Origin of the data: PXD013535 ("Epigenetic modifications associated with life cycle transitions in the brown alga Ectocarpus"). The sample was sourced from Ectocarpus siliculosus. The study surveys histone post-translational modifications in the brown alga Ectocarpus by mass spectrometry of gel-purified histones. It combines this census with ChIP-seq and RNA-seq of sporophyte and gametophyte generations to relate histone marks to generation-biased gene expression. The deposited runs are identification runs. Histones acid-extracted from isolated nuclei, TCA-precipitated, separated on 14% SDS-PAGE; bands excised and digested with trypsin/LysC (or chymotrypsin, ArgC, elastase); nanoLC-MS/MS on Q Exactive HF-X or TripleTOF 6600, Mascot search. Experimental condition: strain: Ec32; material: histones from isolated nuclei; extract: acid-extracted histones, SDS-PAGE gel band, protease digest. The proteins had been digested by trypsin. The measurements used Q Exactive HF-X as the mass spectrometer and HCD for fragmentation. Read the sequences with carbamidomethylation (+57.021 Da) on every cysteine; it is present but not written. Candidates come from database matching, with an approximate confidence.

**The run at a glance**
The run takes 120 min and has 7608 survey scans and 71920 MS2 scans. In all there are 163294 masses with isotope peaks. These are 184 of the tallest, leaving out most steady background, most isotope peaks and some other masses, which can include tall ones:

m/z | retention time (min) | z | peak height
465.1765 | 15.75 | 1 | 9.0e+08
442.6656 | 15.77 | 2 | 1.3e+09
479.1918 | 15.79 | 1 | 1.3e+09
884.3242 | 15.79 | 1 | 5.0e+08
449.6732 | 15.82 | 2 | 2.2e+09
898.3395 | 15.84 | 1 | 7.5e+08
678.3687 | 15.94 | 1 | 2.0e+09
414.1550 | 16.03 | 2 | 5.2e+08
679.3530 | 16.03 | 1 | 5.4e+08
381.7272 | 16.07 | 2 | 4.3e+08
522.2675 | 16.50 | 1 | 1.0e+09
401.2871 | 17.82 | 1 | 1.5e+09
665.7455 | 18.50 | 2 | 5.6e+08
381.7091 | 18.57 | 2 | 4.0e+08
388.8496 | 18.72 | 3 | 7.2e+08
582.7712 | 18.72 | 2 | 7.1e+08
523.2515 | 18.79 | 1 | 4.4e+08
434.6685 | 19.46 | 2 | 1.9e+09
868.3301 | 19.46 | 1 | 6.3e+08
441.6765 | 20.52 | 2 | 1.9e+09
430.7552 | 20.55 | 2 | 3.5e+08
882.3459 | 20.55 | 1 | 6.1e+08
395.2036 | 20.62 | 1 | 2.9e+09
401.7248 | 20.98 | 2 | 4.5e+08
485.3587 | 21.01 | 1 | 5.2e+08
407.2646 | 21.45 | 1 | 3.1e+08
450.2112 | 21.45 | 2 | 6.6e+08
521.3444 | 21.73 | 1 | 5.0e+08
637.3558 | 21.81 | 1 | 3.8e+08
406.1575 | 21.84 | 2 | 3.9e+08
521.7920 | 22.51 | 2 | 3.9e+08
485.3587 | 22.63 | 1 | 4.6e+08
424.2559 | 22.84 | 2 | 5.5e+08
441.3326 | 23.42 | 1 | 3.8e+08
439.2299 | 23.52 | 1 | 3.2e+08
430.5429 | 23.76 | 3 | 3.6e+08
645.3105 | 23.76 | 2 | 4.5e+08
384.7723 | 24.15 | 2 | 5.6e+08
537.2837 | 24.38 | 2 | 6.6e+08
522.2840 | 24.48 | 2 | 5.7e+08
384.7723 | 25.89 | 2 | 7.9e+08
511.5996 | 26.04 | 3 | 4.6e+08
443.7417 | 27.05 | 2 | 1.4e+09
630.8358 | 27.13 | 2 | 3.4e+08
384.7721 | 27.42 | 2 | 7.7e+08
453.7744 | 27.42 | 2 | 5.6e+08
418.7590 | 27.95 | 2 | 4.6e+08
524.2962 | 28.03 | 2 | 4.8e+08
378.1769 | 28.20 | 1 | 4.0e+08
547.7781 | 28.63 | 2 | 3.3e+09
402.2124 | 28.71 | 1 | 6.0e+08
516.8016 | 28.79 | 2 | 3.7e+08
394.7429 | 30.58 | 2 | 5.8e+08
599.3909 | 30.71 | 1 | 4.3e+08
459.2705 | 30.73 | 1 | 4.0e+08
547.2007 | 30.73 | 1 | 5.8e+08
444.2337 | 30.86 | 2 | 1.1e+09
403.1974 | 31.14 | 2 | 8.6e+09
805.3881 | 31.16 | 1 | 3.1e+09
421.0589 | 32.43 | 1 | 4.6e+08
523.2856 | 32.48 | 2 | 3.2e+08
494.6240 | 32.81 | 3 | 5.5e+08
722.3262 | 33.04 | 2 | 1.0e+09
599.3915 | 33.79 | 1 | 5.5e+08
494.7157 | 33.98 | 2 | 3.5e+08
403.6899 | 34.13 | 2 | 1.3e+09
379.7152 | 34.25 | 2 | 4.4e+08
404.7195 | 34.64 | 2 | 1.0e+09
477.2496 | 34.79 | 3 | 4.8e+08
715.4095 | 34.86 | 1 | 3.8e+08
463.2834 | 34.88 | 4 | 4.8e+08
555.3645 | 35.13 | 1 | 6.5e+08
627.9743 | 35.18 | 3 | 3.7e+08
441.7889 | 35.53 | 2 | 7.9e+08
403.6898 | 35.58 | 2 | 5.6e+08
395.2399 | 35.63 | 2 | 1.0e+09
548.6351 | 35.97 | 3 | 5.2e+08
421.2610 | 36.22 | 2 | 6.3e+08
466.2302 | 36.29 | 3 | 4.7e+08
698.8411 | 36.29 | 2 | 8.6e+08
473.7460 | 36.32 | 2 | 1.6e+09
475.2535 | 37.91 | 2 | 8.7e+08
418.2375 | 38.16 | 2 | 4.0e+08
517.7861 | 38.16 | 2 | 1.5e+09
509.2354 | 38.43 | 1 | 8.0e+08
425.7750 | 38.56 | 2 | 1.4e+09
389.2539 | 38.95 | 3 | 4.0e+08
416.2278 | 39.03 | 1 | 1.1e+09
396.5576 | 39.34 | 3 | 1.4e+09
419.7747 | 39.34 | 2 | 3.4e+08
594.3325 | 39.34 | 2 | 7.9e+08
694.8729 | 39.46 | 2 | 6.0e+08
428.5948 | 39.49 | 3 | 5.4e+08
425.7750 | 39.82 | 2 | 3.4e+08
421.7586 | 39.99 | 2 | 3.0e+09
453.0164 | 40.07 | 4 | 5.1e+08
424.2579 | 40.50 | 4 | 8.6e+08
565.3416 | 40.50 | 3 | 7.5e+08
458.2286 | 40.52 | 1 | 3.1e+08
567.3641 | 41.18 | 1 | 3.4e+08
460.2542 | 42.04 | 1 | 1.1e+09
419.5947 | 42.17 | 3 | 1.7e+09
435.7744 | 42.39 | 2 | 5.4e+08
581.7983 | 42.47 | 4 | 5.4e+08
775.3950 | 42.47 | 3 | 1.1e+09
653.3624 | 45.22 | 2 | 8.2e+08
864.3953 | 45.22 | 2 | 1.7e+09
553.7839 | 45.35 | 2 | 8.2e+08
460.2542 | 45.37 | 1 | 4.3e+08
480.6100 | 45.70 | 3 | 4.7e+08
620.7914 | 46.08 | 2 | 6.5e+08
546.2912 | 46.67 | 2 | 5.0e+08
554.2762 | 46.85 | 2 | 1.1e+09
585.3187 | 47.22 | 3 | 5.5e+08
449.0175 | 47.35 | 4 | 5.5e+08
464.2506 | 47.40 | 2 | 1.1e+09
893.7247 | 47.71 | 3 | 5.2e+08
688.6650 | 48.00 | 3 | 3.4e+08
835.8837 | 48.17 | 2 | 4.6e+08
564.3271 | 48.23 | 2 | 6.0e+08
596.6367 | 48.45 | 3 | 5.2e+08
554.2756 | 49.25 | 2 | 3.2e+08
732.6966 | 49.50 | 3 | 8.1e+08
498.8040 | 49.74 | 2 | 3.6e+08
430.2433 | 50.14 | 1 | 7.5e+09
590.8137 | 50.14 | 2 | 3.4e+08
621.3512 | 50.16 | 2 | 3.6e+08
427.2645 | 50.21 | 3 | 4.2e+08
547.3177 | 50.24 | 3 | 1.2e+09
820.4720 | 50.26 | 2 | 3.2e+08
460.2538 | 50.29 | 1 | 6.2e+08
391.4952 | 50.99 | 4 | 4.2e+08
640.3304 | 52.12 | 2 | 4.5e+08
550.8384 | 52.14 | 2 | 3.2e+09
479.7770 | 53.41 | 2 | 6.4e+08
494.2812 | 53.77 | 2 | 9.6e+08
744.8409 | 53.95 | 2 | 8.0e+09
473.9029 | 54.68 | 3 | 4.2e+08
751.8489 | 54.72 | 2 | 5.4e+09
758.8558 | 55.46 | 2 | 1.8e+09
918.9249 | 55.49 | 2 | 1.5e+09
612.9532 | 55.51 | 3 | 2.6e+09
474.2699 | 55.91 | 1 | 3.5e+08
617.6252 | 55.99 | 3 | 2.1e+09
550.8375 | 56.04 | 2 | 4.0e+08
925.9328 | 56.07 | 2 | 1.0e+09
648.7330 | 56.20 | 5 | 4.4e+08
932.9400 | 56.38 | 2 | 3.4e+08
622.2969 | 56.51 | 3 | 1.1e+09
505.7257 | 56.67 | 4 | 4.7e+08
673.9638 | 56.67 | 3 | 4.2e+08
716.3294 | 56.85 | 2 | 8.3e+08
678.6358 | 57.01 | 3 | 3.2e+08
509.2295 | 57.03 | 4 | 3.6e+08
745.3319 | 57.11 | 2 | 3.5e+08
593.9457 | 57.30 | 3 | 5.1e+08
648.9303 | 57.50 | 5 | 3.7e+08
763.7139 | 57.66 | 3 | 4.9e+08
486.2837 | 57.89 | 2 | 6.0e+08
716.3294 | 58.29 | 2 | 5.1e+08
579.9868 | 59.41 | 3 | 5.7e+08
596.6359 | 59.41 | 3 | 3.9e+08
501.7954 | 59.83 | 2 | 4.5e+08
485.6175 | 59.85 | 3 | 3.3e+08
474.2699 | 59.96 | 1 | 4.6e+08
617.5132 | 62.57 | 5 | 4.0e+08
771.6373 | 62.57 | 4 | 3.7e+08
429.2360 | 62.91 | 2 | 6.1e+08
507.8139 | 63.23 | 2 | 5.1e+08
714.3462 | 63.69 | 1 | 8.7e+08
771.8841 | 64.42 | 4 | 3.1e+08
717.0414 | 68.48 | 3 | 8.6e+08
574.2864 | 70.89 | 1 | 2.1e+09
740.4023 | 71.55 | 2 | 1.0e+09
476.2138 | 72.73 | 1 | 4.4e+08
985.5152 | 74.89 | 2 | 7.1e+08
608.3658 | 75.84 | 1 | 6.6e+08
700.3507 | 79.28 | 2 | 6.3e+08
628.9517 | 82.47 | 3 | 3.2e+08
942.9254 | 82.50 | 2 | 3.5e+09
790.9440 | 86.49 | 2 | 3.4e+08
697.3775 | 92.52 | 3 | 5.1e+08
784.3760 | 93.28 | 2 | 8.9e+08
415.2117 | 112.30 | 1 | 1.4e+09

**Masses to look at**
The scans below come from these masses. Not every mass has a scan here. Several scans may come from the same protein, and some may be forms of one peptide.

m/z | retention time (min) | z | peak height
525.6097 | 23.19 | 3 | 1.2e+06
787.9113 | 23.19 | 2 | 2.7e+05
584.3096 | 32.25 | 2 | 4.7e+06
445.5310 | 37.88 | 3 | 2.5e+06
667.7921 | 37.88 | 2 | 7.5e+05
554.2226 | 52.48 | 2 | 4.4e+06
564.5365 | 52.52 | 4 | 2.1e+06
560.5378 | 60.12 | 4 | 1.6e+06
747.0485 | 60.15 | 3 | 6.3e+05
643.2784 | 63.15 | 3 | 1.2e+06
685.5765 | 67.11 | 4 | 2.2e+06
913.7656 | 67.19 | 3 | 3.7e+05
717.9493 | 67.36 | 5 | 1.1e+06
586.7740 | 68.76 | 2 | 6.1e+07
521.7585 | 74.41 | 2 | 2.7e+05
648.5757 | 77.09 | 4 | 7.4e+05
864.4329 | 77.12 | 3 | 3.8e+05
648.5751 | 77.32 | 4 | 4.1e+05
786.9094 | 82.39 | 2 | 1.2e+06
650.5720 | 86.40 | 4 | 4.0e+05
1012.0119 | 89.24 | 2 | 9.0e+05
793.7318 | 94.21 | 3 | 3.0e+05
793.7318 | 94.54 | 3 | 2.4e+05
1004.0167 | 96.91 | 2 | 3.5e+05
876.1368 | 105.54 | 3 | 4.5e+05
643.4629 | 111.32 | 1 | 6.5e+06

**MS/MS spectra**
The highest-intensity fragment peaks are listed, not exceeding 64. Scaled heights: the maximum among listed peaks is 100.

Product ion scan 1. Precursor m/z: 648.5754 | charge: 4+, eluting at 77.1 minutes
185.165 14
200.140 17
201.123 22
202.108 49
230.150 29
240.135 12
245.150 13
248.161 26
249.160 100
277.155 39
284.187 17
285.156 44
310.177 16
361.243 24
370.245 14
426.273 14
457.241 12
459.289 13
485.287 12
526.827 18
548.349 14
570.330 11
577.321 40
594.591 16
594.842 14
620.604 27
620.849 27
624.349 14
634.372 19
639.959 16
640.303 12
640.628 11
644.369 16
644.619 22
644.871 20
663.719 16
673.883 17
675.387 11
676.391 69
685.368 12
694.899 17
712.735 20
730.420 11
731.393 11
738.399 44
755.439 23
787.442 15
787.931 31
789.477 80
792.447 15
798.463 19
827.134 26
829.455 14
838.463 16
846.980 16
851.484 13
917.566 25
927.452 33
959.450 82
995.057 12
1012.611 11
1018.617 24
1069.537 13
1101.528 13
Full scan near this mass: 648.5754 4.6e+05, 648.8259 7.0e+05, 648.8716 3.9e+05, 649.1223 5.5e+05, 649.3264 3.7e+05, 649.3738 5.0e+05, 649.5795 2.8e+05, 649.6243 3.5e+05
Proposed sequence: LYIGNLPMDM(+15.99)KEKDLEDIFYK
Assignment confidence: low, 50%
Runners-up: LYIGNLPM(+15.99)DMKEKDLEDIFYK [very low, 35%]
Source protein: RRM domain-containing protein (Esi_0053_0089, D8LPT5)
Ions assigned under the best match:
| m/z | ion |
|---|---|
| 249.160 | a2 |
| 959.450 | y15 2+ |
| 285.156 | int IGN |
| 277.155 | b2 |
| 927.452 | y15-CH4SO 2+ |
| 310.177 | y2 |
| 1101.528 | y18 2+ |
| 457.241 | y3 |
| 570.330 | y4 |

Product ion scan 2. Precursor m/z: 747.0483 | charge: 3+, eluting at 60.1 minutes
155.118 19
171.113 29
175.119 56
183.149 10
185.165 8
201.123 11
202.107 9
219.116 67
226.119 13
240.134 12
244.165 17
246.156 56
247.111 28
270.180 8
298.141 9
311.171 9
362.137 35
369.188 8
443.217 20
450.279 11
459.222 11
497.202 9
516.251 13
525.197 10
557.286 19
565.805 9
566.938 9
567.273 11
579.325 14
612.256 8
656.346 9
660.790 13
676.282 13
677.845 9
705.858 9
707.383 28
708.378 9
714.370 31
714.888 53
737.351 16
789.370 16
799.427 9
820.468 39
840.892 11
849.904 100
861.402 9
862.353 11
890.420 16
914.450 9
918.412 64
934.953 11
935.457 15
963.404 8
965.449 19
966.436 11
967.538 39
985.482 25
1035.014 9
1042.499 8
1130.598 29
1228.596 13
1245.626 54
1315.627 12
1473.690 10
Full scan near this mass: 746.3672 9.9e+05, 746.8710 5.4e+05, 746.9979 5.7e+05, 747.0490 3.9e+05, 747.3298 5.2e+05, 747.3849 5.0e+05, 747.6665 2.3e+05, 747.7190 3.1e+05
Proposed sequence: AVVTGLPQSASWQDLKDHMR
Assignment confidence: very high, 99%
Source protein: RRM domain-containing protein (Esi_0053_0089, D8LPT5)
Ions assigned:
| m/z | ion |
|---|---|
| 849.904 | y14 2+ |
| 175.119 | y1 |
| 171.113 | b2 |
| 985.482 | y17 2+ |
| 443.217 | y3 |
| 737.351 | y12 2+ |
| 935.457 | y16 2+ iso1 |
| 1228.596 | y9 |
| 1315.627 | y10 |
| 934.953 | y16 2+ |
| 840.892 | y14-H2O 2+ |
| 1473.690 | y12 |
| 914.450 | y7 |
| 1035.014 | y18 2+ |
| 799.427 | y6 |
| 270.180 | b3 |
| 1042.499 | y8 |
Probably mixed in: M(+15.99)VDYFLQEFKR, 2+, precursor 746.37. Ions: b2 247.111, b3 362.137, y3 450.279, y4 579.325, y5 707.383, y6 820.468, y7 967.538, y8 1130.598, y9 1245.626

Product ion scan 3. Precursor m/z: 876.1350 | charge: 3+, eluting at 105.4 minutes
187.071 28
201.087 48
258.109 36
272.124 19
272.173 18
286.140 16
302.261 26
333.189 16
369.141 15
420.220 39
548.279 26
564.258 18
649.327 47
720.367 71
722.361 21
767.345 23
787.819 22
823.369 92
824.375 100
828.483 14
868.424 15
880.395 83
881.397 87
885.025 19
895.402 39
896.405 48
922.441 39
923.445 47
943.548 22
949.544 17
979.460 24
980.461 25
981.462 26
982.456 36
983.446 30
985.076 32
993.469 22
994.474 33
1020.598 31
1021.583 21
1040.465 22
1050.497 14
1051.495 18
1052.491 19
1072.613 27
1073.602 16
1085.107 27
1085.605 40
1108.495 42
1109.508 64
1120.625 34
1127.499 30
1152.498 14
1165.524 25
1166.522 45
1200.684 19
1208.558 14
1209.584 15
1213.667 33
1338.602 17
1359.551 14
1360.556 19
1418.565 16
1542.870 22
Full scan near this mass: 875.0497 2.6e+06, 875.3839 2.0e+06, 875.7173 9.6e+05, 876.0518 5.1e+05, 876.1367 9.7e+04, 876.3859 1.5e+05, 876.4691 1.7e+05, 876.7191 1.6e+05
Proposed sequence: AEGEAEAAELISAALKESGIGLIEVR
Assignment confidence: very high, 99%
Source protein: Prohibitin (Phb1, D7FVV6)
Ions assigned:
| m/z | ion |
|---|---|
| 201.087 | b2 |
| 1085.605 | y21 2+ iso1 |
| 258.109 | b3 |
| 1120.625 | y22 2+ |
| 1213.667 | y24 2+ |
| 985.076 | y19 2+ |
| 1020.598 | y20 2+ |
| 1085.107 | y21 2+ |
| 1072.613 | y10 |
| 1542.870 | y15 |
| 943.548 | y9 |
| 1200.684 | y11 |
| 885.025 | y17 2+ |
| 949.544 | y18 2+ |
| 369.141 | b4-H2O |
| 828.483 | y16 2+ |

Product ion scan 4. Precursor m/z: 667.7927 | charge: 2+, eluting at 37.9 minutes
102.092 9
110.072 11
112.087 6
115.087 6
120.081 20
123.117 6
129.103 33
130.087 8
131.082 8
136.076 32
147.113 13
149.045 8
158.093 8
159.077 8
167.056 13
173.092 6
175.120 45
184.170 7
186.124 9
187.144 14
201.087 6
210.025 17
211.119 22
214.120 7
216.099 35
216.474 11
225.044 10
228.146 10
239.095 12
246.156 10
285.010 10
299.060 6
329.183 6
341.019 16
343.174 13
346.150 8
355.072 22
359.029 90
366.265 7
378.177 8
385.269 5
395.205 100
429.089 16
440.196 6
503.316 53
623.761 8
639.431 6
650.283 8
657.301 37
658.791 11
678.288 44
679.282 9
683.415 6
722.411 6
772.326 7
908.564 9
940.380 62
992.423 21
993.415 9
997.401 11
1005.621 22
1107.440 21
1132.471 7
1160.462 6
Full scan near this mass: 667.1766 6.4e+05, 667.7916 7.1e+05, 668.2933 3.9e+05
Proposed sequence: ARDGYDFDGYR
Assignment confidence: very high, 99%
Source protein: RRM domain-containing protein (Esi_0053_0089, D8LPT5)
Ions assigned:
| m/z | ion |
|---|---|
| 395.205 | y3 |
| 940.380 | b8 |
| 175.120 | y1 |
| 678.288 | b6 |
| 657.301 | y5 |
| 136.076 | imm Y |
| 211.119 | b2-NH3 |
| 1107.440 | y9 |
| 992.423 | y8 |
| 120.081 | imm F |
| 343.174 | b3 |
| 997.401 | b9 |
| 658.791 | p-H2O 2+ |
| 228.146 | b2 |
| 158.093 | y1-NH3 |
| 623.761 | y10-NH3 2+ |
| 378.177 | y3-NH3 |
| 1132.471 | a10 |
| 772.326 | y6 |
| 112.087 | imm R-NH3 |
| 1160.462 | b10 |

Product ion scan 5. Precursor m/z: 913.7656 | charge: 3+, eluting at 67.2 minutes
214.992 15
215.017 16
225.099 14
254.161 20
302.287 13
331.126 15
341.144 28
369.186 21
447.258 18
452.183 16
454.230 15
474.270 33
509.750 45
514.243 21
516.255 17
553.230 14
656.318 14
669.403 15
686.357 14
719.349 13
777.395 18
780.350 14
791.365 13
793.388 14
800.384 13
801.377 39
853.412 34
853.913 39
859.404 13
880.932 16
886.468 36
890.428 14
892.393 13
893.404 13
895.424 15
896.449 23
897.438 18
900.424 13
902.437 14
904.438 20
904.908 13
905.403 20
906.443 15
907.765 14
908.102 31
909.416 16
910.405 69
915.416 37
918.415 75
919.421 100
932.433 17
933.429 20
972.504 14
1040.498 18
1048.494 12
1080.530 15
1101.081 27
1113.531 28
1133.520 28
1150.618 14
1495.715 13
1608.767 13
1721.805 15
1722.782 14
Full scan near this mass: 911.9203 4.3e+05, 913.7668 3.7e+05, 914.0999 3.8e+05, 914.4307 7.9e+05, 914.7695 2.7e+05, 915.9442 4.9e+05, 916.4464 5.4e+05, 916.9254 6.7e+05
Proposed sequence: MPERPPAFGFVTFEDSRDADEAVR
Assignment confidence: high, 90%
Source protein: RRM domain-containing protein (Esi_0053_0089, D8LPT5)
Ions assigned:
| m/z | ion |
|---|---|
| 509.750 | y9 2+ |
| 474.270 | y4 |
| 908.102 | p-NH3 3+ |
| 1133.520 | y10 |
| 1113.531 | y20 2+ |
| 514.243 | b4 |
| 905.403 | b16 2+ iso1 |
| 1040.498 | b18 2+ |
| 909.416 | b8-NH3 |
| 1721.805 | b15 |
| 907.765 | p-H2O 3+ |
| 904.908 | b16 2+ |

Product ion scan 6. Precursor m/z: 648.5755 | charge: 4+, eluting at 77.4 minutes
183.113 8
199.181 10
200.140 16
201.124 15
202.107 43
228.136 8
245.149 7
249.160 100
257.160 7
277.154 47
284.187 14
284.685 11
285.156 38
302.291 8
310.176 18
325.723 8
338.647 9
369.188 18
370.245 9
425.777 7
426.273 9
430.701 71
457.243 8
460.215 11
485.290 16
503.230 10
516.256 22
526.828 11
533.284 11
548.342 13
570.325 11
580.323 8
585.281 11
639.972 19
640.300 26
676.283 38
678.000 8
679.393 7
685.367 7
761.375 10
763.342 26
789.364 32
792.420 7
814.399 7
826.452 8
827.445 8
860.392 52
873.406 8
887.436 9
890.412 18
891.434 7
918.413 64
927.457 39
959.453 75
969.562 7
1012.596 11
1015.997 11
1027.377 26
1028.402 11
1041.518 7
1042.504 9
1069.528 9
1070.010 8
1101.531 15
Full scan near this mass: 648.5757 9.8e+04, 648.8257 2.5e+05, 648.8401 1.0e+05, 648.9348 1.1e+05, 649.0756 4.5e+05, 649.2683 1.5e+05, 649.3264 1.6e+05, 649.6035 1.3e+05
Proposed sequence: LYIGNLPMDM(+15.99)KEKDLEDIFYK
Assignment confidence: low, 55%
Runners-up: LYIGNLPM(+15.99)DMKEKDLEDIFYK [low, 40%]
Source protein: RRM domain-containing protein (Esi_0053_0089, D8LPT5)
Ions assigned under the best match:
| m/z | ion |
|---|---|
| 249.160 | a2 |
| 959.453 | y15 2+ |
| 277.154 | b2 |
| 927.457 | y15-CH4SO 2+ |
| 285.156 | int IGN |
| 639.972 | y15 3+ |
| 310.176 | y2 |
| 1101.531 | y18 2+ |
| 1015.997 | y16 2+ |
| 570.325 | y4 |
| 761.375 | b19 3+ |
| 1042.504 | y8 |
| 1069.528 | y18-CH4SO 2+ |
| 457.243 | y3 |
| 814.399 | y6 |

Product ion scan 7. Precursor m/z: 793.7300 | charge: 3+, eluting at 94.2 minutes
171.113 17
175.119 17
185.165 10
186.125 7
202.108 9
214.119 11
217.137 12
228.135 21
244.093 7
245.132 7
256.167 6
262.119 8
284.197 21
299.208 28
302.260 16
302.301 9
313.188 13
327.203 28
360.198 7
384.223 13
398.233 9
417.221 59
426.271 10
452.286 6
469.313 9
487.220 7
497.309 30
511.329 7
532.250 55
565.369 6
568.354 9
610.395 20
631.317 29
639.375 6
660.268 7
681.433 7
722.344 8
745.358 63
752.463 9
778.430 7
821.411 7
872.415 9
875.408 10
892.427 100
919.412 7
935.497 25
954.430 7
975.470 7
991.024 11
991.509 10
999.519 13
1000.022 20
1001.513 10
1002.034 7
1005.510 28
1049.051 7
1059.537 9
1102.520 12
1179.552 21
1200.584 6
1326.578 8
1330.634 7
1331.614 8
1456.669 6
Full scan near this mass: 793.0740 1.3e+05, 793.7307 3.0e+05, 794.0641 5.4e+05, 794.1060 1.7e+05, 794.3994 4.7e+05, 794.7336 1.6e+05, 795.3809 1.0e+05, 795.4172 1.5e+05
Proposed sequence: LGGVVAIAAATE(+14.02)M(+15.99)CLFNVDGGQR
Assignment confidence: high, 90%
Source protein: Prohibitin (Phb1, D7FVV6)
Ions assigned:
| m/z | ion |
|---|---|
| 892.427 | y8 |
| 745.358 | y7 |
| 417.221 | y4 |
| 532.250 | y5 |
| 497.309 | b6 |
| 631.317 | y6 |
| 299.208 | a4 |
| 1005.510 | y9 |
| 327.203 | b4 |
| 284.197 | int VAI |
| 228.135 | b3 |
| 610.395 | b7 |
| 175.119 | y1 |
| 171.113 | b2 |
| 313.188 | int GGVV |
| 214.119 | int NV |
| 875.408 | y8-NH3 |
| 426.271 | b5 |
| 752.463 | b9 |
| 469.313 | a6 |
| 262.119 | int FN |
| 186.125 | int NV-CO |
| 360.198 | y3 |
| 681.433 | b8 |
| 256.167 | int GVV |

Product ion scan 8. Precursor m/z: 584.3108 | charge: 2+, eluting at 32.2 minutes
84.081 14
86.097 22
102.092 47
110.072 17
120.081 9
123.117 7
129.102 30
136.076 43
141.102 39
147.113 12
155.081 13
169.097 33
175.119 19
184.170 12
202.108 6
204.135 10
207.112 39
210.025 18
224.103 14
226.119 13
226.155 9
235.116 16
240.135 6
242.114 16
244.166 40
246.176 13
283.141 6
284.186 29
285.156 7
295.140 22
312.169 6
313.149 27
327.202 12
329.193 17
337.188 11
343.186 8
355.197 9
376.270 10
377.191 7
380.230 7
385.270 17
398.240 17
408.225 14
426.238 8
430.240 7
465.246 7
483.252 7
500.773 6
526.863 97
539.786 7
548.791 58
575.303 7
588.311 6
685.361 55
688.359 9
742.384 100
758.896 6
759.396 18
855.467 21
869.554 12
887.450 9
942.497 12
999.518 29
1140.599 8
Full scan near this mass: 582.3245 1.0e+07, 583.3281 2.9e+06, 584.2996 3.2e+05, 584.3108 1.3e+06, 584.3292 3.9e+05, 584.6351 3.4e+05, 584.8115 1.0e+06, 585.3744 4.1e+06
Proposed sequence: APGSIGPGTTPGR
Assignment confidence: very high, 99%
Source protein: Large ribosomal subunit protein uL3c (rpl3, D1J752)
Ions assigned:
| m/z | ion |
|---|---|
| 742.384 | y8 |
| 548.791 | y12 2+ |
| 685.361 | y7 |
| 141.102 | a2 |
| 169.097 | b2 |
| 999.518 | y11 |
| 313.149 | b4 |
| 86.097 | imm L/I |
| 295.140 | b4-H2O |
| 855.467 | y9 |
| 175.119 | y1 |
| 329.193 | y3 |
| 398.240 | a5 |
| 242.114 | int PGS |
| 408.225 | b5-H2O |
| 224.103 | int PGS-H2O |
| 155.081 | int PG |
| 226.119 | b3 |
| 942.497 | y10 |
| 355.197 | int PGSI |
| 426.238 | b5 |
| 343.186 | y7 2+ |
| 575.303 | p-H2O 2+ |
| 430.240 | y4 |
| 285.156 | a4 |
| 539.786 | y12-H2O 2+ |
| 465.246 | b6-H2O |
| 483.252 | b6 |
| 588.311 | y6 |
| 312.169 | y3-NH3 |

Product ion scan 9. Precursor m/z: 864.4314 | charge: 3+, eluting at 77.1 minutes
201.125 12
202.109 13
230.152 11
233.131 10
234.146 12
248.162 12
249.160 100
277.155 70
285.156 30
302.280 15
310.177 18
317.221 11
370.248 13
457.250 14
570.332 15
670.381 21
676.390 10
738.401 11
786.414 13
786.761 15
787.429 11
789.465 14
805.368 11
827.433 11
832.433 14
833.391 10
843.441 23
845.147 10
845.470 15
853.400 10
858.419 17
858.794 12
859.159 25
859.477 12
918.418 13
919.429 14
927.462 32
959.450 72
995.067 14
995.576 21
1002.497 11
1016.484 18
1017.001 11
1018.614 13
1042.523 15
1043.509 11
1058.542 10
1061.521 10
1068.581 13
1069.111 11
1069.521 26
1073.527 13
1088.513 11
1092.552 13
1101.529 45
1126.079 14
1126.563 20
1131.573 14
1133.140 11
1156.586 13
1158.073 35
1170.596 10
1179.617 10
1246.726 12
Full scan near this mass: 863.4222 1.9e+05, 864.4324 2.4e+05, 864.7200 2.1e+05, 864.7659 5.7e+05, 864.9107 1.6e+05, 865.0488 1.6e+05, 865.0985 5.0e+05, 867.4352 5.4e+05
Proposed sequence: LYIGNLPMDM(+15.99)KEKDLEDIFYK
Assignment confidence: low, 45%
Runners-up: LYIGNLPM(+15.99)DMKEKDLEDIFYK [low, 40%]
Source protein: RRM domain-containing protein (Esi_0053_0089, D8LPT5)
Ions assigned under the best match:
| m/z | ion |
|---|---|
| 249.160 | a2 |
| 959.450 | y15 2+ |
| 277.155 | b2 |
| 1101.529 | y18 2+ |
| 1158.073 | y19 2+ |
| 927.462 | y15-CH4SO 2+ |
| 285.156 | int IGN |
| 310.177 | y2 |
| 858.419 | p-H2O 3+ |
| 1042.523 | y8 |
| 570.332 | y4 |
| 1126.079 | y19-CH4SO 2+ |
| 457.250 | y3 |
| 1170.596 | y9 |

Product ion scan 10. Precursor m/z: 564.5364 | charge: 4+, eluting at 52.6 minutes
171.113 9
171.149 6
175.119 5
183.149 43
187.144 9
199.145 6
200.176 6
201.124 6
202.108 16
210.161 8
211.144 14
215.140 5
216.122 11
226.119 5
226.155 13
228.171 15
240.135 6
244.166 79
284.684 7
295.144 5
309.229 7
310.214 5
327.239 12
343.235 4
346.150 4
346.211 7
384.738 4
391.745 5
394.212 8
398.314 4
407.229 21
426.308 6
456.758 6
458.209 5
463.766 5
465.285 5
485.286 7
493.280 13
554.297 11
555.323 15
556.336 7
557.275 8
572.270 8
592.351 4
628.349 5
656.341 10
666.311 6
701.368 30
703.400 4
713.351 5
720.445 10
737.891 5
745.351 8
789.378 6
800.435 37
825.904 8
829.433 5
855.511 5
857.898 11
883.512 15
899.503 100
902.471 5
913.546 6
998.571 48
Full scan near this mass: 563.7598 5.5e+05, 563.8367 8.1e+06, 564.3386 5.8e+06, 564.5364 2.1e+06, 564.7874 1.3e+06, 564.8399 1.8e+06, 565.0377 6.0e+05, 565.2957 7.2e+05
Relative to scan 2, the neutral mass is about 15.99 Da heavier. The peaks in common include scan 2's b2 and y1. Shifted by that mass, divided by the ion's charge: scan 2's y12 2+ to 745.351, y14 2+ to 857.898.
Proposed sequence: AVVTGLPQSASWQDLKDHM(+15.99)R
Assignment confidence: high, 90%
Source protein: RRM domain-containing protein (Esi_0053_0089, D8LPT5)
Ions assigned:
| m/z | ion |
|---|---|
| 857.898 | y14 2+ |
| 171.113 | b2 |
| 745.351 | y12 2+ |
| 825.904 | y14-CH4SO 2+ |
| 572.270 | y14 3+ |
| 666.311 | y10 2+ |
| 175.119 | y1 |
| 713.351 | y12-CH4SO 2+ |
Probably mixed in: KVVVFFYPK, 2+, precursor 563.84. Ions: b2 228.171, y2 244.166, b3 327.239, y3 407.229, b4 426.308, y4 554.297, y5 701.368, b6 720.445, y6 800.435, b7 883.512, y7 899.503, y8 998.571

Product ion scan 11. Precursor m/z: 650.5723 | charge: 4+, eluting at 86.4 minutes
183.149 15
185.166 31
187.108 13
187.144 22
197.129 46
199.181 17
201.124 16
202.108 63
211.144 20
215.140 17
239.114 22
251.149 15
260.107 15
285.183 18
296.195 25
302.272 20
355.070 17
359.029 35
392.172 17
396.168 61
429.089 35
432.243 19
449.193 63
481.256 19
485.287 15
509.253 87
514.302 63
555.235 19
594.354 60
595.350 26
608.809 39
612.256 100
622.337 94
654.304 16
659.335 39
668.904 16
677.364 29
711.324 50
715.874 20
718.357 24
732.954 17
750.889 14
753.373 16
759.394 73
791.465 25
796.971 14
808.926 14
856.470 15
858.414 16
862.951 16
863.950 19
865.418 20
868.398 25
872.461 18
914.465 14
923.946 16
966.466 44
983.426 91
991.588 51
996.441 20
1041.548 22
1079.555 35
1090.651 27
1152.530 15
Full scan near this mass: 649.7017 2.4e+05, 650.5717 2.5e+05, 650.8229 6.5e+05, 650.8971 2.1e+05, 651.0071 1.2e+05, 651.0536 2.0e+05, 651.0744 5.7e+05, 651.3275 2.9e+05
Proposed sequence: (-17.03)-QFHLIMDDVSITHLTFGHEFTK
Assignment confidence: very high, 99%
Source protein: Prohibitin (Phb1, D7FVV6)
Ions assigned:
| m/z | ion |
|---|---|
| 622.337 | b5 |
| 983.426 | b8 |
| 509.253 | b4 |
| 759.394 | y13 2+ |
| 396.168 | b3 |
| 966.466 | y8 |
| 659.335 | y11 2+ |
| 608.809 | y10 2+ |
| 1079.555 | y9 |
| 868.398 | b7 |
| 718.357 | y6 |
| 715.874 | y12 2+ |
| 865.418 | y7 |
| 481.256 | a4 |
| 753.373 | b6 |
| 923.946 | y16 2+ |
| 750.889 | y13-NH3 2+ |
| 808.926 | y14 2+ |

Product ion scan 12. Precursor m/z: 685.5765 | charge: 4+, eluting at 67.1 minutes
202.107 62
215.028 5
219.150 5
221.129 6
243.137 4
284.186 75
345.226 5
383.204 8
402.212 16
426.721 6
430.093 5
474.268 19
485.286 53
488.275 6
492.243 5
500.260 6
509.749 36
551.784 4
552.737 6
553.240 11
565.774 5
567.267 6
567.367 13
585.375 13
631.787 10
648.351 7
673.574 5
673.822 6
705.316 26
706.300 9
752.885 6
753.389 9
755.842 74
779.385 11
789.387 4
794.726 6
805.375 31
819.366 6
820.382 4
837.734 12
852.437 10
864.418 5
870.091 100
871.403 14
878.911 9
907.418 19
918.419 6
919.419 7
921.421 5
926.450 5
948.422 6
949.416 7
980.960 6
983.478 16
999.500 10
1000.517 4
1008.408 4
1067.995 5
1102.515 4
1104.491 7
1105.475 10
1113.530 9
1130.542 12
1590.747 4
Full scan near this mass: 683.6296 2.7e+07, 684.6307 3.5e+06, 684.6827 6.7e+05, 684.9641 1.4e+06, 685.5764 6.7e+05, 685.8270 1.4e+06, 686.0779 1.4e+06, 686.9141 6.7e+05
The same neutral mass as scan 5, in a different charge state and at about the same time. The peaks in common include scan 5's y4, y9 2+ and y20 2+.
Proposed sequence: MPERPPAFGFVTFEDSRDADEAVR
Assignment confidence: very high, 99%
Source protein: RRM domain-containing protein (Esi_0053_0089, D8LPT5)
Ions assigned:
| m/z | ion |
|---|---|
| 870.091 | y23 3+ |
| 755.842 | y13 2+ |
| 509.749 | y9 2+ |
| 805.375 | y14 2+ |
| 705.316 | y12 2+ |
| 474.268 | y4 |
| 907.418 | y16 2+ |
| 983.478 | b9 |
| 1130.542 | b10 |
| 837.734 | y22 3+ |
| 779.385 | b7 |
| 631.787 | y11 2+ |
| 878.911 | y15 2+ |
| 1113.530 | y20 2+ |
| 383.204 | int PER |
| 648.351 | int PERPPA |
| 980.960 | y17 2+ |
| 794.726 | y21 3+ |
| 567.267 | y10 2+ |
| 492.243 | b9 2+ |
| 926.450 | b8 |
| 565.774 | b10 2+ |
| 345.226 | y3 |

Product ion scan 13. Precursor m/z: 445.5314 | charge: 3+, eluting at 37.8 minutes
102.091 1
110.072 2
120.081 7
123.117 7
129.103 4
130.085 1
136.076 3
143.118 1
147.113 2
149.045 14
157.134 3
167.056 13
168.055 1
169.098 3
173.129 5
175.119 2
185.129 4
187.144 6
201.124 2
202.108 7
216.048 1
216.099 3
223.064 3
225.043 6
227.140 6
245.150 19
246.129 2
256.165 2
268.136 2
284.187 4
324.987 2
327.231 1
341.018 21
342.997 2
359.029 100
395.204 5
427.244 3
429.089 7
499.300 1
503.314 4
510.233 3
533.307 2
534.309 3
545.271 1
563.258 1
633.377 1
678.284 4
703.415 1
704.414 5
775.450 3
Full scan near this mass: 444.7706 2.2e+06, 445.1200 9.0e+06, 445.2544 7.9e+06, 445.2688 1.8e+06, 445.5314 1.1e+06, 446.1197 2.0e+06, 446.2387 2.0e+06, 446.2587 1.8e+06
Same neutral mass as scan 4, in a different charge state and at about the same time. The peaks in common include that scan's b6, y1 and y3.
Proposed sequence: ARDGYDFDGYR
Assignment confidence: high, 90%
Source protein: RRM domain-containing protein (Esi_0053_0089, D8LPT5)
Ions assigned:
| m/z | ion |
|---|---|
| 120.081 | imm F |
| 395.204 | y3 |
| 678.284 | b6 |
| 510.233 | y4 |
| 136.076 | imm Y |
| 175.119 | y1 |
| 563.258 | b5 |

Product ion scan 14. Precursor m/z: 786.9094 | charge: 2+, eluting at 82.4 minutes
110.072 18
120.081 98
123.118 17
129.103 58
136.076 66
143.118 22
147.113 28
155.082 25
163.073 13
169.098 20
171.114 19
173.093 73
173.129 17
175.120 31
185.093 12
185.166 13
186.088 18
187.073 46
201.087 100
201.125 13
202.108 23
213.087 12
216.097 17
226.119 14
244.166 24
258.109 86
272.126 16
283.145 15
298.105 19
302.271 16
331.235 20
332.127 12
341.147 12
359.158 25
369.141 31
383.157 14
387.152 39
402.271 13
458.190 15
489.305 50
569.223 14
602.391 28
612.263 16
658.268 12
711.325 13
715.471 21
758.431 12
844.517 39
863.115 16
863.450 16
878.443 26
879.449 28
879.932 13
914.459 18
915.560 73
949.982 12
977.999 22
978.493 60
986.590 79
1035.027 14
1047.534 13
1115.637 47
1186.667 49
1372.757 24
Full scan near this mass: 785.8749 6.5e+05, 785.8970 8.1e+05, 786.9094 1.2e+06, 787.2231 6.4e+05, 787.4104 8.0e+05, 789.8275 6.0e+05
Proposed sequence: AEGEAEAAELISAALK
Assignment confidence: very high, 99%
Source protein: Prohibitin (Phb1, D7FVV6)
Ions assigned:
| m/z | ion |
|---|---|
| 201.087 | b2 |
| 258.109 | b3 |
| 986.590 | y10 |
| 915.560 | y9 |
| 173.093 | a2 |
| 129.103 | y1-H2O |
| 489.305 | y5 |
| 1186.667 | y12 |
| 1115.637 | y11 |
| 187.073 | int EG |
| 844.517 | y8 |
| 387.152 | b4 |
| 369.141 | b4-H2O |
| 602.391 | y6 |
| 147.113 | y1 |
| 359.158 | a4 |
| 715.471 | y7 |
| 331.235 | y3 |
| 173.129 | int IS-CO |
| 272.126 | int AEA |
| 458.190 | b5 |
| 569.223 | b6-H2O |
| 201.125 | int IS |
| 402.271 | y4 |
| 658.268 | b7 |

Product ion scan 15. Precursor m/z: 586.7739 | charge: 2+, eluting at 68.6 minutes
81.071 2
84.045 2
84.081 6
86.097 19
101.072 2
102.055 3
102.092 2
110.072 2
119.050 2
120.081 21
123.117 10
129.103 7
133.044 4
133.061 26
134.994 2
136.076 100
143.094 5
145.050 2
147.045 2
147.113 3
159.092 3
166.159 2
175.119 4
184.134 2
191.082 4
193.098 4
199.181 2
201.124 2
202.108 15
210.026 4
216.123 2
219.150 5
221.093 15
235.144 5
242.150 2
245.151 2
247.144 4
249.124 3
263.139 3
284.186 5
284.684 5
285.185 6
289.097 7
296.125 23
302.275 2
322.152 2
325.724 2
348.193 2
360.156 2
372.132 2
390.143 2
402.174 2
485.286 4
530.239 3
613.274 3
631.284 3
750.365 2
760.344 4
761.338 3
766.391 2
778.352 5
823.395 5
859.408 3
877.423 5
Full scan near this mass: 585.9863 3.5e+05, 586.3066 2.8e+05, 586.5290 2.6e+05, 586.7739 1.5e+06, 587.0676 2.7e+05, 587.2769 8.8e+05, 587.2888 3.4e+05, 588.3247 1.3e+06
Proposed sequence: no reliable match

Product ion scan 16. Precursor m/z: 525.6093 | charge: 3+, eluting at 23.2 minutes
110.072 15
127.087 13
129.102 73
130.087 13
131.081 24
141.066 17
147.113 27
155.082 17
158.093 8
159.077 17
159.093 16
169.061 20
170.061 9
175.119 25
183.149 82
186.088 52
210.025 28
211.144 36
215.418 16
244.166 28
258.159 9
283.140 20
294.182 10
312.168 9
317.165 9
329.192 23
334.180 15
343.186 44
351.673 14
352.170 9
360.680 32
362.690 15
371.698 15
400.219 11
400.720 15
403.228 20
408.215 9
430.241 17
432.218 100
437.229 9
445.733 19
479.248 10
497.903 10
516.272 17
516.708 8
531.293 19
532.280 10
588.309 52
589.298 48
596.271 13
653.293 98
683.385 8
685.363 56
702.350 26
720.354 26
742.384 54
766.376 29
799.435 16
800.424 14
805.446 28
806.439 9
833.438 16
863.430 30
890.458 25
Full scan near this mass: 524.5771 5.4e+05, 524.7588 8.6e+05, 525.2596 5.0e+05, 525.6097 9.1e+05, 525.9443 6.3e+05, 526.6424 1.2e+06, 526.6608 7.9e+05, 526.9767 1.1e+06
Relative to scan 8, the neutral mass is about 407.20 Da heavier. Recurring here: that scan's y1, y3, y4, y6, y7, y7 2+ and y8. Shifted by that mass: scan 8's b4 to 720.354 (b7 here), b5 to 833.438 (b8 here), b6 to 890.458 (b9 here).
Proposed sequence: NHRAPGSIGPGTTPGR
Assignment confidence: very high, 99%
Source protein: Large ribosomal subunit protein uL3c (rpl3, D1J752)
Ions assigned:
| m/z | ion |
|---|---|
| 685.363 | y7 |
| 742.384 | y8 |
| 588.309 | y6 |
| 343.186 | y7 2+ |
| 360.680 | b7 2+ |
| 805.446 | a8 |
| 702.350 | b7-H2O |
| 720.354 | b7 |
| 890.458 | b9 |
| 175.119 | y1 |
| 329.192 | y3 |
| 531.293 | y5 |
| 445.733 | b9 2+ |
| 430.241 | y4 |
| 833.438 | b8 |
| 334.180 | y7-H2O 2+ |
| 110.072 | imm H |
| 371.698 | y8 2+ |
| 362.690 | y8-H2O 2+ |
| 351.673 | b7-H2O 2+ |
| 479.248 | b4 |
| 352.170 | b7-NH3 2+ |
| 312.168 | y3-NH3 |
| 408.215 | b3 |
| 317.165 | b6 2+ |
| 158.093 | y1-NH3 |
Probably mixed in: ANPLGGSSM(+15.99)AK, 2+, precursor 524.76. Ions: y1 147.113, b2 186.088, b3 283.140, y6 596.271, y7 653.293, y8 766.376, y9 863.430

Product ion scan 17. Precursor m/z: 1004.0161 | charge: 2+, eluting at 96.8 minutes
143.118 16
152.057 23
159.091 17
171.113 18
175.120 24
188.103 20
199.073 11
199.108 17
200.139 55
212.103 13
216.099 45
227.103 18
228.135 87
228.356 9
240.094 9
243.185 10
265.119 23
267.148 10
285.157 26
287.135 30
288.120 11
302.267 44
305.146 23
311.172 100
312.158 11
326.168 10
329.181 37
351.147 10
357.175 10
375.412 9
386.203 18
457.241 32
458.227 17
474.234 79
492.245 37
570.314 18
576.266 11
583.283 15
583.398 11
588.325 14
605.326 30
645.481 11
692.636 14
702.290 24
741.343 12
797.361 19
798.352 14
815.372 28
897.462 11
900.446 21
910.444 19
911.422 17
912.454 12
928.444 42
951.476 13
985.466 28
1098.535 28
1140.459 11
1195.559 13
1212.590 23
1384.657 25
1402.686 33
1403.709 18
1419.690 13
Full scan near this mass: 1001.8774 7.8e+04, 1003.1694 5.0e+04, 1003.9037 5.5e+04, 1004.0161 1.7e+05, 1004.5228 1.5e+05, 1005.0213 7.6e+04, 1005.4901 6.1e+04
Proposed sequence: NITYLPTGGGSNMLLGLNTA
Assignment confidence: high, 90%
Source protein: Prohibitin (Phb1, D7FVV6)
Ions assigned:
| m/z | ion |
|---|---|
| 311.172 | b3-H2O |
| 228.135 | b2 |
| 474.234 | b4-H2O |
| 200.139 | a2 |
| 216.099 | int NT |
| 329.181 | b3 |
| 492.245 | b4 |
| 1402.686 | y15 |
| 457.241 | y5-H2O |
| 605.326 | b5 |
| 287.135 | y3-H2O |
| 285.157 | int GLN |
| 265.119 | int TY |
| 305.146 | y3 |
| 900.446 | b9-NH3 |
| 188.103 | int NT-CO |
| 171.113 | int LG |
| 386.203 | int GLNT |
| 570.314 | y6-H2O |
| 458.227 | y5-NH3 |
| 199.108 | int PT |
| 143.118 | int LG-CO |
| 588.325 | y6 |
| 1419.690 | b14 |
| 288.120 | y3-NH3 |
| 312.158 | b3-NH3 |

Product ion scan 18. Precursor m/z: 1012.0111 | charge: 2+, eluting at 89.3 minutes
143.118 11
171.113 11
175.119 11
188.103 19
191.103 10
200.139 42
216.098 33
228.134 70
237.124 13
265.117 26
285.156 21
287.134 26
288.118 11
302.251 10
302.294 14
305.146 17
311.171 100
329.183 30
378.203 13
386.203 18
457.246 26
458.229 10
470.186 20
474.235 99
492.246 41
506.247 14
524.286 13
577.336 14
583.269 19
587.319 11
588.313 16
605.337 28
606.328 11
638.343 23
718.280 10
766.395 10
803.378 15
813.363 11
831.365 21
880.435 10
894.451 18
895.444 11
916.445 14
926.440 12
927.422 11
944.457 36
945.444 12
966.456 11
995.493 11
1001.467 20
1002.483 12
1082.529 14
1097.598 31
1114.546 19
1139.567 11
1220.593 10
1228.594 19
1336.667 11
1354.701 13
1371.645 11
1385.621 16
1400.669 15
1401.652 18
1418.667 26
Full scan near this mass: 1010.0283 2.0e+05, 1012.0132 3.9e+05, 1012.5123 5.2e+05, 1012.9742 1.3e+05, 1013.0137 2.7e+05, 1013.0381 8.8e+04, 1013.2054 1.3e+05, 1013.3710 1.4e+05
Compared with scan 17, this peptide measures about 15.99 Da heavier. The peaks in common include that scan's b2, b3, b4 and y3.
Proposed sequence: NITYLPTGGGSNM(+15.99)LLGLNTA
Assignment confidence: high, 90%
Source protein: Prohibitin (Phb1, D7FVV6)
Ions assigned:
| m/z | ion |
|---|---|
| 311.171 | b3-H2O |
| 474.235 | b4-H2O |
| 228.134 | b2 |
| 200.139 | a2 |
| 492.246 | b4 |
| 216.098 | int NT |
| 329.183 | b3 |
| 265.117 | int TY |
| 287.134 | y3-H2O |
| 457.246 | y5-H2O |
| 285.156 | int GLN |
| 188.103 | int NT-CO |
| 386.203 | int GLNT |
| 305.146 | y3 |
| 378.203 | int ITY |
| 237.124 | int TY-CO |
| 1354.701 | y15-CH4SO |
| 171.113 | int LG |
| 587.319 | b5-H2O |
| 288.118 | y3-NH3 |
| 143.118 | int LG-CO |
| 458.229 | y5-NH3 |
| 1220.593 | y13 |
| 191.103 | y2 |

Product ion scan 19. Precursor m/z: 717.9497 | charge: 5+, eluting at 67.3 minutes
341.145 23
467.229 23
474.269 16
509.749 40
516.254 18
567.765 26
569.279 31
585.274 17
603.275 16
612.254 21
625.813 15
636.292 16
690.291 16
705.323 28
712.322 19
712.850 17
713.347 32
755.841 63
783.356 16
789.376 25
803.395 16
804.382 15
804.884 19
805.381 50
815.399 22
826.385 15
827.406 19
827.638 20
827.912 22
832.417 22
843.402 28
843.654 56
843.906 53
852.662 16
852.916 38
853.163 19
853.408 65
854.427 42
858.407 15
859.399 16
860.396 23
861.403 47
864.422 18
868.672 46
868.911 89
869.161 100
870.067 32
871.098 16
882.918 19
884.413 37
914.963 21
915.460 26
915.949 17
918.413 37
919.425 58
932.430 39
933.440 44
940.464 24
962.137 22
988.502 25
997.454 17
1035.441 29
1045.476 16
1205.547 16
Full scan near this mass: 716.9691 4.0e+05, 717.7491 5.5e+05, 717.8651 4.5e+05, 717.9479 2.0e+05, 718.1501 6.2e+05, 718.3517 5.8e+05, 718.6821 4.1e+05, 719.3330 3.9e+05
Proposed sequence: ITDM(+15.99)QLKMPERPPAFGFVTFEDSRDADEAVR as its M+1 isotope
Assignment confidence: very low, 30%
Runners-up: ITDMQLKM(+15.99)PERPPAFGFVTFEDSRDADEAVR as its M+1 isotope [very low, 25%]; another sequence or form [low, 45%]
Source protein: RRM domain-containing protein (Esi_0053_0089, D8LPT5), if the peptide is right
Ions assigned under the best match:
| m/z | ion |
|---|---|
| 755.841 | y13 2+ |
| 805.381 | y14 2+ |
| 509.749 | y9 2+ |
| 705.323 | y12 2+ |
| 915.460 | b16 2+ iso1 |
| 988.502 | b17 2+ |
| 914.963 | b16 2+ |
| 474.269 | y4 |

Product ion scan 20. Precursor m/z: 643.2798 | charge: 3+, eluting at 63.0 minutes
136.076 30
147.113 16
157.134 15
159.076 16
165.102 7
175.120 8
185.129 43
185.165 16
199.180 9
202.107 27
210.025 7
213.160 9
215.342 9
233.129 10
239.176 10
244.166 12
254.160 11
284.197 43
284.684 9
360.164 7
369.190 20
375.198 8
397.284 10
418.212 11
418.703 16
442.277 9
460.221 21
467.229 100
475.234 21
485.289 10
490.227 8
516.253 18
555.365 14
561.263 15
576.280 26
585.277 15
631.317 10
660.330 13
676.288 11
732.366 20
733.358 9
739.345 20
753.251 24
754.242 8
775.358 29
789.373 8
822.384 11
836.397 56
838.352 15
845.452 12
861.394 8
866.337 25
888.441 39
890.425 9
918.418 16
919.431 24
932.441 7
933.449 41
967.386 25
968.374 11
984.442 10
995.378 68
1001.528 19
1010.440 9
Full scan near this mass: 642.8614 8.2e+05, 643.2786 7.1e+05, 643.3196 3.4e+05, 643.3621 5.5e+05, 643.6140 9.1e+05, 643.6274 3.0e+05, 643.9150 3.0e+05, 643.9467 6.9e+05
Proposed sequence: unassigned
Several fragments fit a peptide of similar m/z: LAVILDVADNNK, 2+, precursor 642.86. Ions: y1 147.113, b2 185.129, b3 284.197, y3 375.198, b4 397.284, y4 490.227, y5 561.263, y6 660.330, y7 775.358, y8 888.441, y9 1001.528

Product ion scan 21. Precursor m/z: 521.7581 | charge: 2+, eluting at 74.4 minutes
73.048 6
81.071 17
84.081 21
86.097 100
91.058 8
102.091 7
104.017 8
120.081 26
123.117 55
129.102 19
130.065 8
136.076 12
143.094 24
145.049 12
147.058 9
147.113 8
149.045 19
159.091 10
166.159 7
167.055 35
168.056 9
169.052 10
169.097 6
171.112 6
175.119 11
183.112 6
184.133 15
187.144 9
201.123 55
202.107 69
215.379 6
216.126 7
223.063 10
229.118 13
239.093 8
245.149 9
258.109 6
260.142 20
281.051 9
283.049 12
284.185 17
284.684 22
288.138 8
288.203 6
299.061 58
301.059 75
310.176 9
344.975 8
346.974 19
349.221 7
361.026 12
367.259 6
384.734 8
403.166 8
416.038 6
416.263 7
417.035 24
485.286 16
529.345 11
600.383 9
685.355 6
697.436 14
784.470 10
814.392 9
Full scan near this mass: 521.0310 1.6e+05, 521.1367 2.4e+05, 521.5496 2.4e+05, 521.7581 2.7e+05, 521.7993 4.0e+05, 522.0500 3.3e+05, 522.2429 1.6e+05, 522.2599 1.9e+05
Proposed sequence: DLEDIFYK
Assignment confidence: very high, 98%
Source protein: RRM domain-containing protein (Esi_0053_0089, D8LPT5)
Ions assigned:
| m/z | ion |
|---|---|
| 86.097 | imm L/I |
| 201.123 | a2 |
| 120.081 | imm F |
| 84.081 | imm K-NH3 |
| 129.102 | y1-H2O |
| 229.118 | b2 |
| 136.076 | imm Y |
| 310.176 | y2 |
| 814.392 | y6 |
| 147.113 | y1 |
| 685.355 | y5 |

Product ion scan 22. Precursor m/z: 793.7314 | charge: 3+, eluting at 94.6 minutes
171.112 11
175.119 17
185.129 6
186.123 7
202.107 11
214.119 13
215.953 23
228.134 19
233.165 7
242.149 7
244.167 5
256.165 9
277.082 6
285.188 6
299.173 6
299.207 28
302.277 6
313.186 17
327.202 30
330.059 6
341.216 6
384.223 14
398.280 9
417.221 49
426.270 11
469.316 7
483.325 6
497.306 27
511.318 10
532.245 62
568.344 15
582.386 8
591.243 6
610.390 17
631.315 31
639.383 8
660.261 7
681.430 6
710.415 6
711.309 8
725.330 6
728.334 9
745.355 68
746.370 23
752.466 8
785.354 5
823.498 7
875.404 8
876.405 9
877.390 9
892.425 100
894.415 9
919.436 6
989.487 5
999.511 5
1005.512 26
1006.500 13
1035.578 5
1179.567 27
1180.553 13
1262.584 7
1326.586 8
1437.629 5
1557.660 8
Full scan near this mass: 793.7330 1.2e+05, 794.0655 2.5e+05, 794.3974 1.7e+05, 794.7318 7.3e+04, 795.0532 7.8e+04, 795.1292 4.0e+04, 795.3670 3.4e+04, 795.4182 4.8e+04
Same precursor as scan 7 and at about the same time. The peaks in common include that scan's b9, y1, y4, y5, y6, y7, y8 and y9.
Proposed sequence: LGGVVAIAAATE(+14.02)M(+15.99)CLFNVDGGQR
Assignment confidence: very high, 99%
Source protein: Prohibitin (Phb1, D7FVV6)
Ions assigned:
| m/z | ion |
|---|---|
| 892.425 | y8 |
| 745.355 | y7 |
| 532.245 | y5 |
| 417.221 | y4 |
| 631.315 | y6 |
| 327.202 | b4 |
| 299.207 | a4 |
| 497.306 | b6 |
| 1005.512 | y9 |
| 228.134 | b3 |
| 313.186 | int GGVV |
| 610.390 | b7 |
| 175.119 | y1 |
| 214.119 | int NV |
| 426.270 | b5 |
| 171.112 | b2 |
| 256.165 | int GVV |
| 875.404 | y8-NH3 |
| 752.466 | b9 |
| 186.123 | int NV-CO |
| 469.316 | a6 |
| 823.498 | b10 |
| 185.129 | int AI |
| 681.430 | b8 |
| 1437.629 | y12-H2O |

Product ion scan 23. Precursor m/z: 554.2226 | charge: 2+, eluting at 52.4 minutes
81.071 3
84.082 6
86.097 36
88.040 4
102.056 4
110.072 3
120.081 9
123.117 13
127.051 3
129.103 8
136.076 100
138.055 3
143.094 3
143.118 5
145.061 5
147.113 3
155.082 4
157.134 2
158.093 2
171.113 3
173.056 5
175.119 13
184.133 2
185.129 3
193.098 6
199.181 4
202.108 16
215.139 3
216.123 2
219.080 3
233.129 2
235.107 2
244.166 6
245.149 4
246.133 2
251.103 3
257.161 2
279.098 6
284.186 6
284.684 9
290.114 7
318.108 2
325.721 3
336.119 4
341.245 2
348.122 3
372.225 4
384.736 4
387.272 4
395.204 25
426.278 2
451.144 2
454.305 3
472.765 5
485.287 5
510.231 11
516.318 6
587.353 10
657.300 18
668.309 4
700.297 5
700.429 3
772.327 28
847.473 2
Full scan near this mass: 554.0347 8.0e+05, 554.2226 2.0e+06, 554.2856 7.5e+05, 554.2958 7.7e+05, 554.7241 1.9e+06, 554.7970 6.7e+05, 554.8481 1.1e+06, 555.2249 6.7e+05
Against scan 4, the neutral mass is about 227.14 Da lighter. Shared peaks include that scan's y1, y3, y5 and y6. Moved by the same mass: scan 4's b6 to 451.144 (b4 here).
Proposed sequence: DGYDFDGYR
Assignment confidence: very high, 99%
Source protein: RRM domain-containing protein (Esi_0053_0089, D8LPT5)
Ions assigned:
| m/z | ion |
|---|---|
| 136.076 | imm Y |
| 772.327 | y6 |
| 395.204 | y3 |
| 657.300 | y5 |
| 175.119 | y1 |
| 510.231 | y4 |
| 120.081 | imm F |
| 279.098 | int YD |
| 173.056 | b2 |
| 145.061 | a2 |
| 88.040 | a1 |
| 336.119 | b3 |
| 251.103 | int YD-CO |
| 451.144 | b4 |
| 318.108 | b3-H2O |
| 158.093 | y1-NH3 |

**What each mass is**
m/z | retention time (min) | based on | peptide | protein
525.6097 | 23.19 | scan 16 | NHRAPGSIGPGTTPGR | rpl3
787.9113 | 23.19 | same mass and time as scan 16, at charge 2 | NHRAPGSIGPGTTPGR | rpl3
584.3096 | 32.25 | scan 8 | APGSIGPGTTPGR | rpl3
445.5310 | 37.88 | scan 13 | ARDGYDFDGYR | RRM domain-containing protein (D8LPT5)
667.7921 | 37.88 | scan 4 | ARDGYDFDGYR | RRM domain-containing protein (D8LPT5)
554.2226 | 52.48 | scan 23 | DGYDFDGYR | RRM domain-containing protein (D8LPT5)
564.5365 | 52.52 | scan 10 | AVVTGLPQSASWQDLKDHM(+15.99)R | RRM domain-containing protein (D8LPT5)
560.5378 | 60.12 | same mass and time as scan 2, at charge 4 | AVVTGLPQSASWQDLKDHMR | RRM domain-containing protein (D8LPT5)
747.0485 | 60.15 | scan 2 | AVVTGLPQSASWQDLKDHMR | RRM domain-containing protein (D8LPT5)
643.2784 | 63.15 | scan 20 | unlabelled | -
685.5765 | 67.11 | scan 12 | MPERPPAFGFVTFEDSRDADEAVR | RRM domain-containing protein (D8LPT5)
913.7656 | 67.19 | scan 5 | MPERPPAFGFVTFEDSRDADEAVR | RRM domain-containing protein (D8LPT5)
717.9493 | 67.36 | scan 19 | ITDM(+15.99)QLKMPERPPAFGFVTFEDSRDADEAVR as its M+1 isotope (only a guess) | RRM domain-containing protein (D8LPT5), if the peptide is right
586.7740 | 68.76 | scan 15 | unlabelled | -
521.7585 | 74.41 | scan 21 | DLEDIFYK | RRM domain-containing protein (D8LPT5)
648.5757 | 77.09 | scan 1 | LYIGNLPMDM(+15.99)KEKDLEDIFYK (site uncertain) | RRM domain-containing protein (D8LPT5)
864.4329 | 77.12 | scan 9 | LYIGNLPMDM(+15.99)KEKDLEDIFYK (site uncertain) | RRM domain-containing protein (D8LPT5)
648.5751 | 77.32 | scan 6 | LYIGNLPMDM(+15.99)KEKDLEDIFYK (site uncertain) | RRM domain-containing protein (D8LPT5)
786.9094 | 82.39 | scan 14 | AEGEAEAAELISAALK | Phb1
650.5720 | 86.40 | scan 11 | (-17.03)-QFHLIMDDVSITHLTFGHEFTK | Phb1
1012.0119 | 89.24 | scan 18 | NITYLPTGGGSNM(+15.99)LLGLNTA | Phb1
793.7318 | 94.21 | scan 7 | LGGVVAIAAATE(+14.02)M(+15.99)CLFNVDGGQR | Phb1
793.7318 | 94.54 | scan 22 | LGGVVAIAAATE(+14.02)M(+15.99)CLFNVDGGQR | Phb1
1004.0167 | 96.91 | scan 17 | NITYLPTGGGSNMLLGLNTA | Phb1
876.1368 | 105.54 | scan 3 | AEGEAEAAELISAALKESGIGLIEVR | Phb1
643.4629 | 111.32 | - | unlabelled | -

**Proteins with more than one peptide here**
- Scans 1, 2, 4, 5, 6, 9, 10, 12, 13, 21 and 23: 6 peptides of RRM domain-containing protein (Esi_0053_0089, D8LPT5). These scans cover residues 56-76, 87-121 and 196-215 of its 313 residues. Scan 19 may belong here too.
- Scans 3, 7, 11, 14, 17, 18 and 22: 5 peptides of Prohibitin (Phb1, D7FVV6). These scans cover residues 12-34, 159-180, 213-238 and 255-274 of its 274 residues.
- Scans 8 and 16: 2 peptides of Large ribosomal subunit protein uL3c (rpl3, D1J752). These scans cover residues 139-154 of its 207 residues.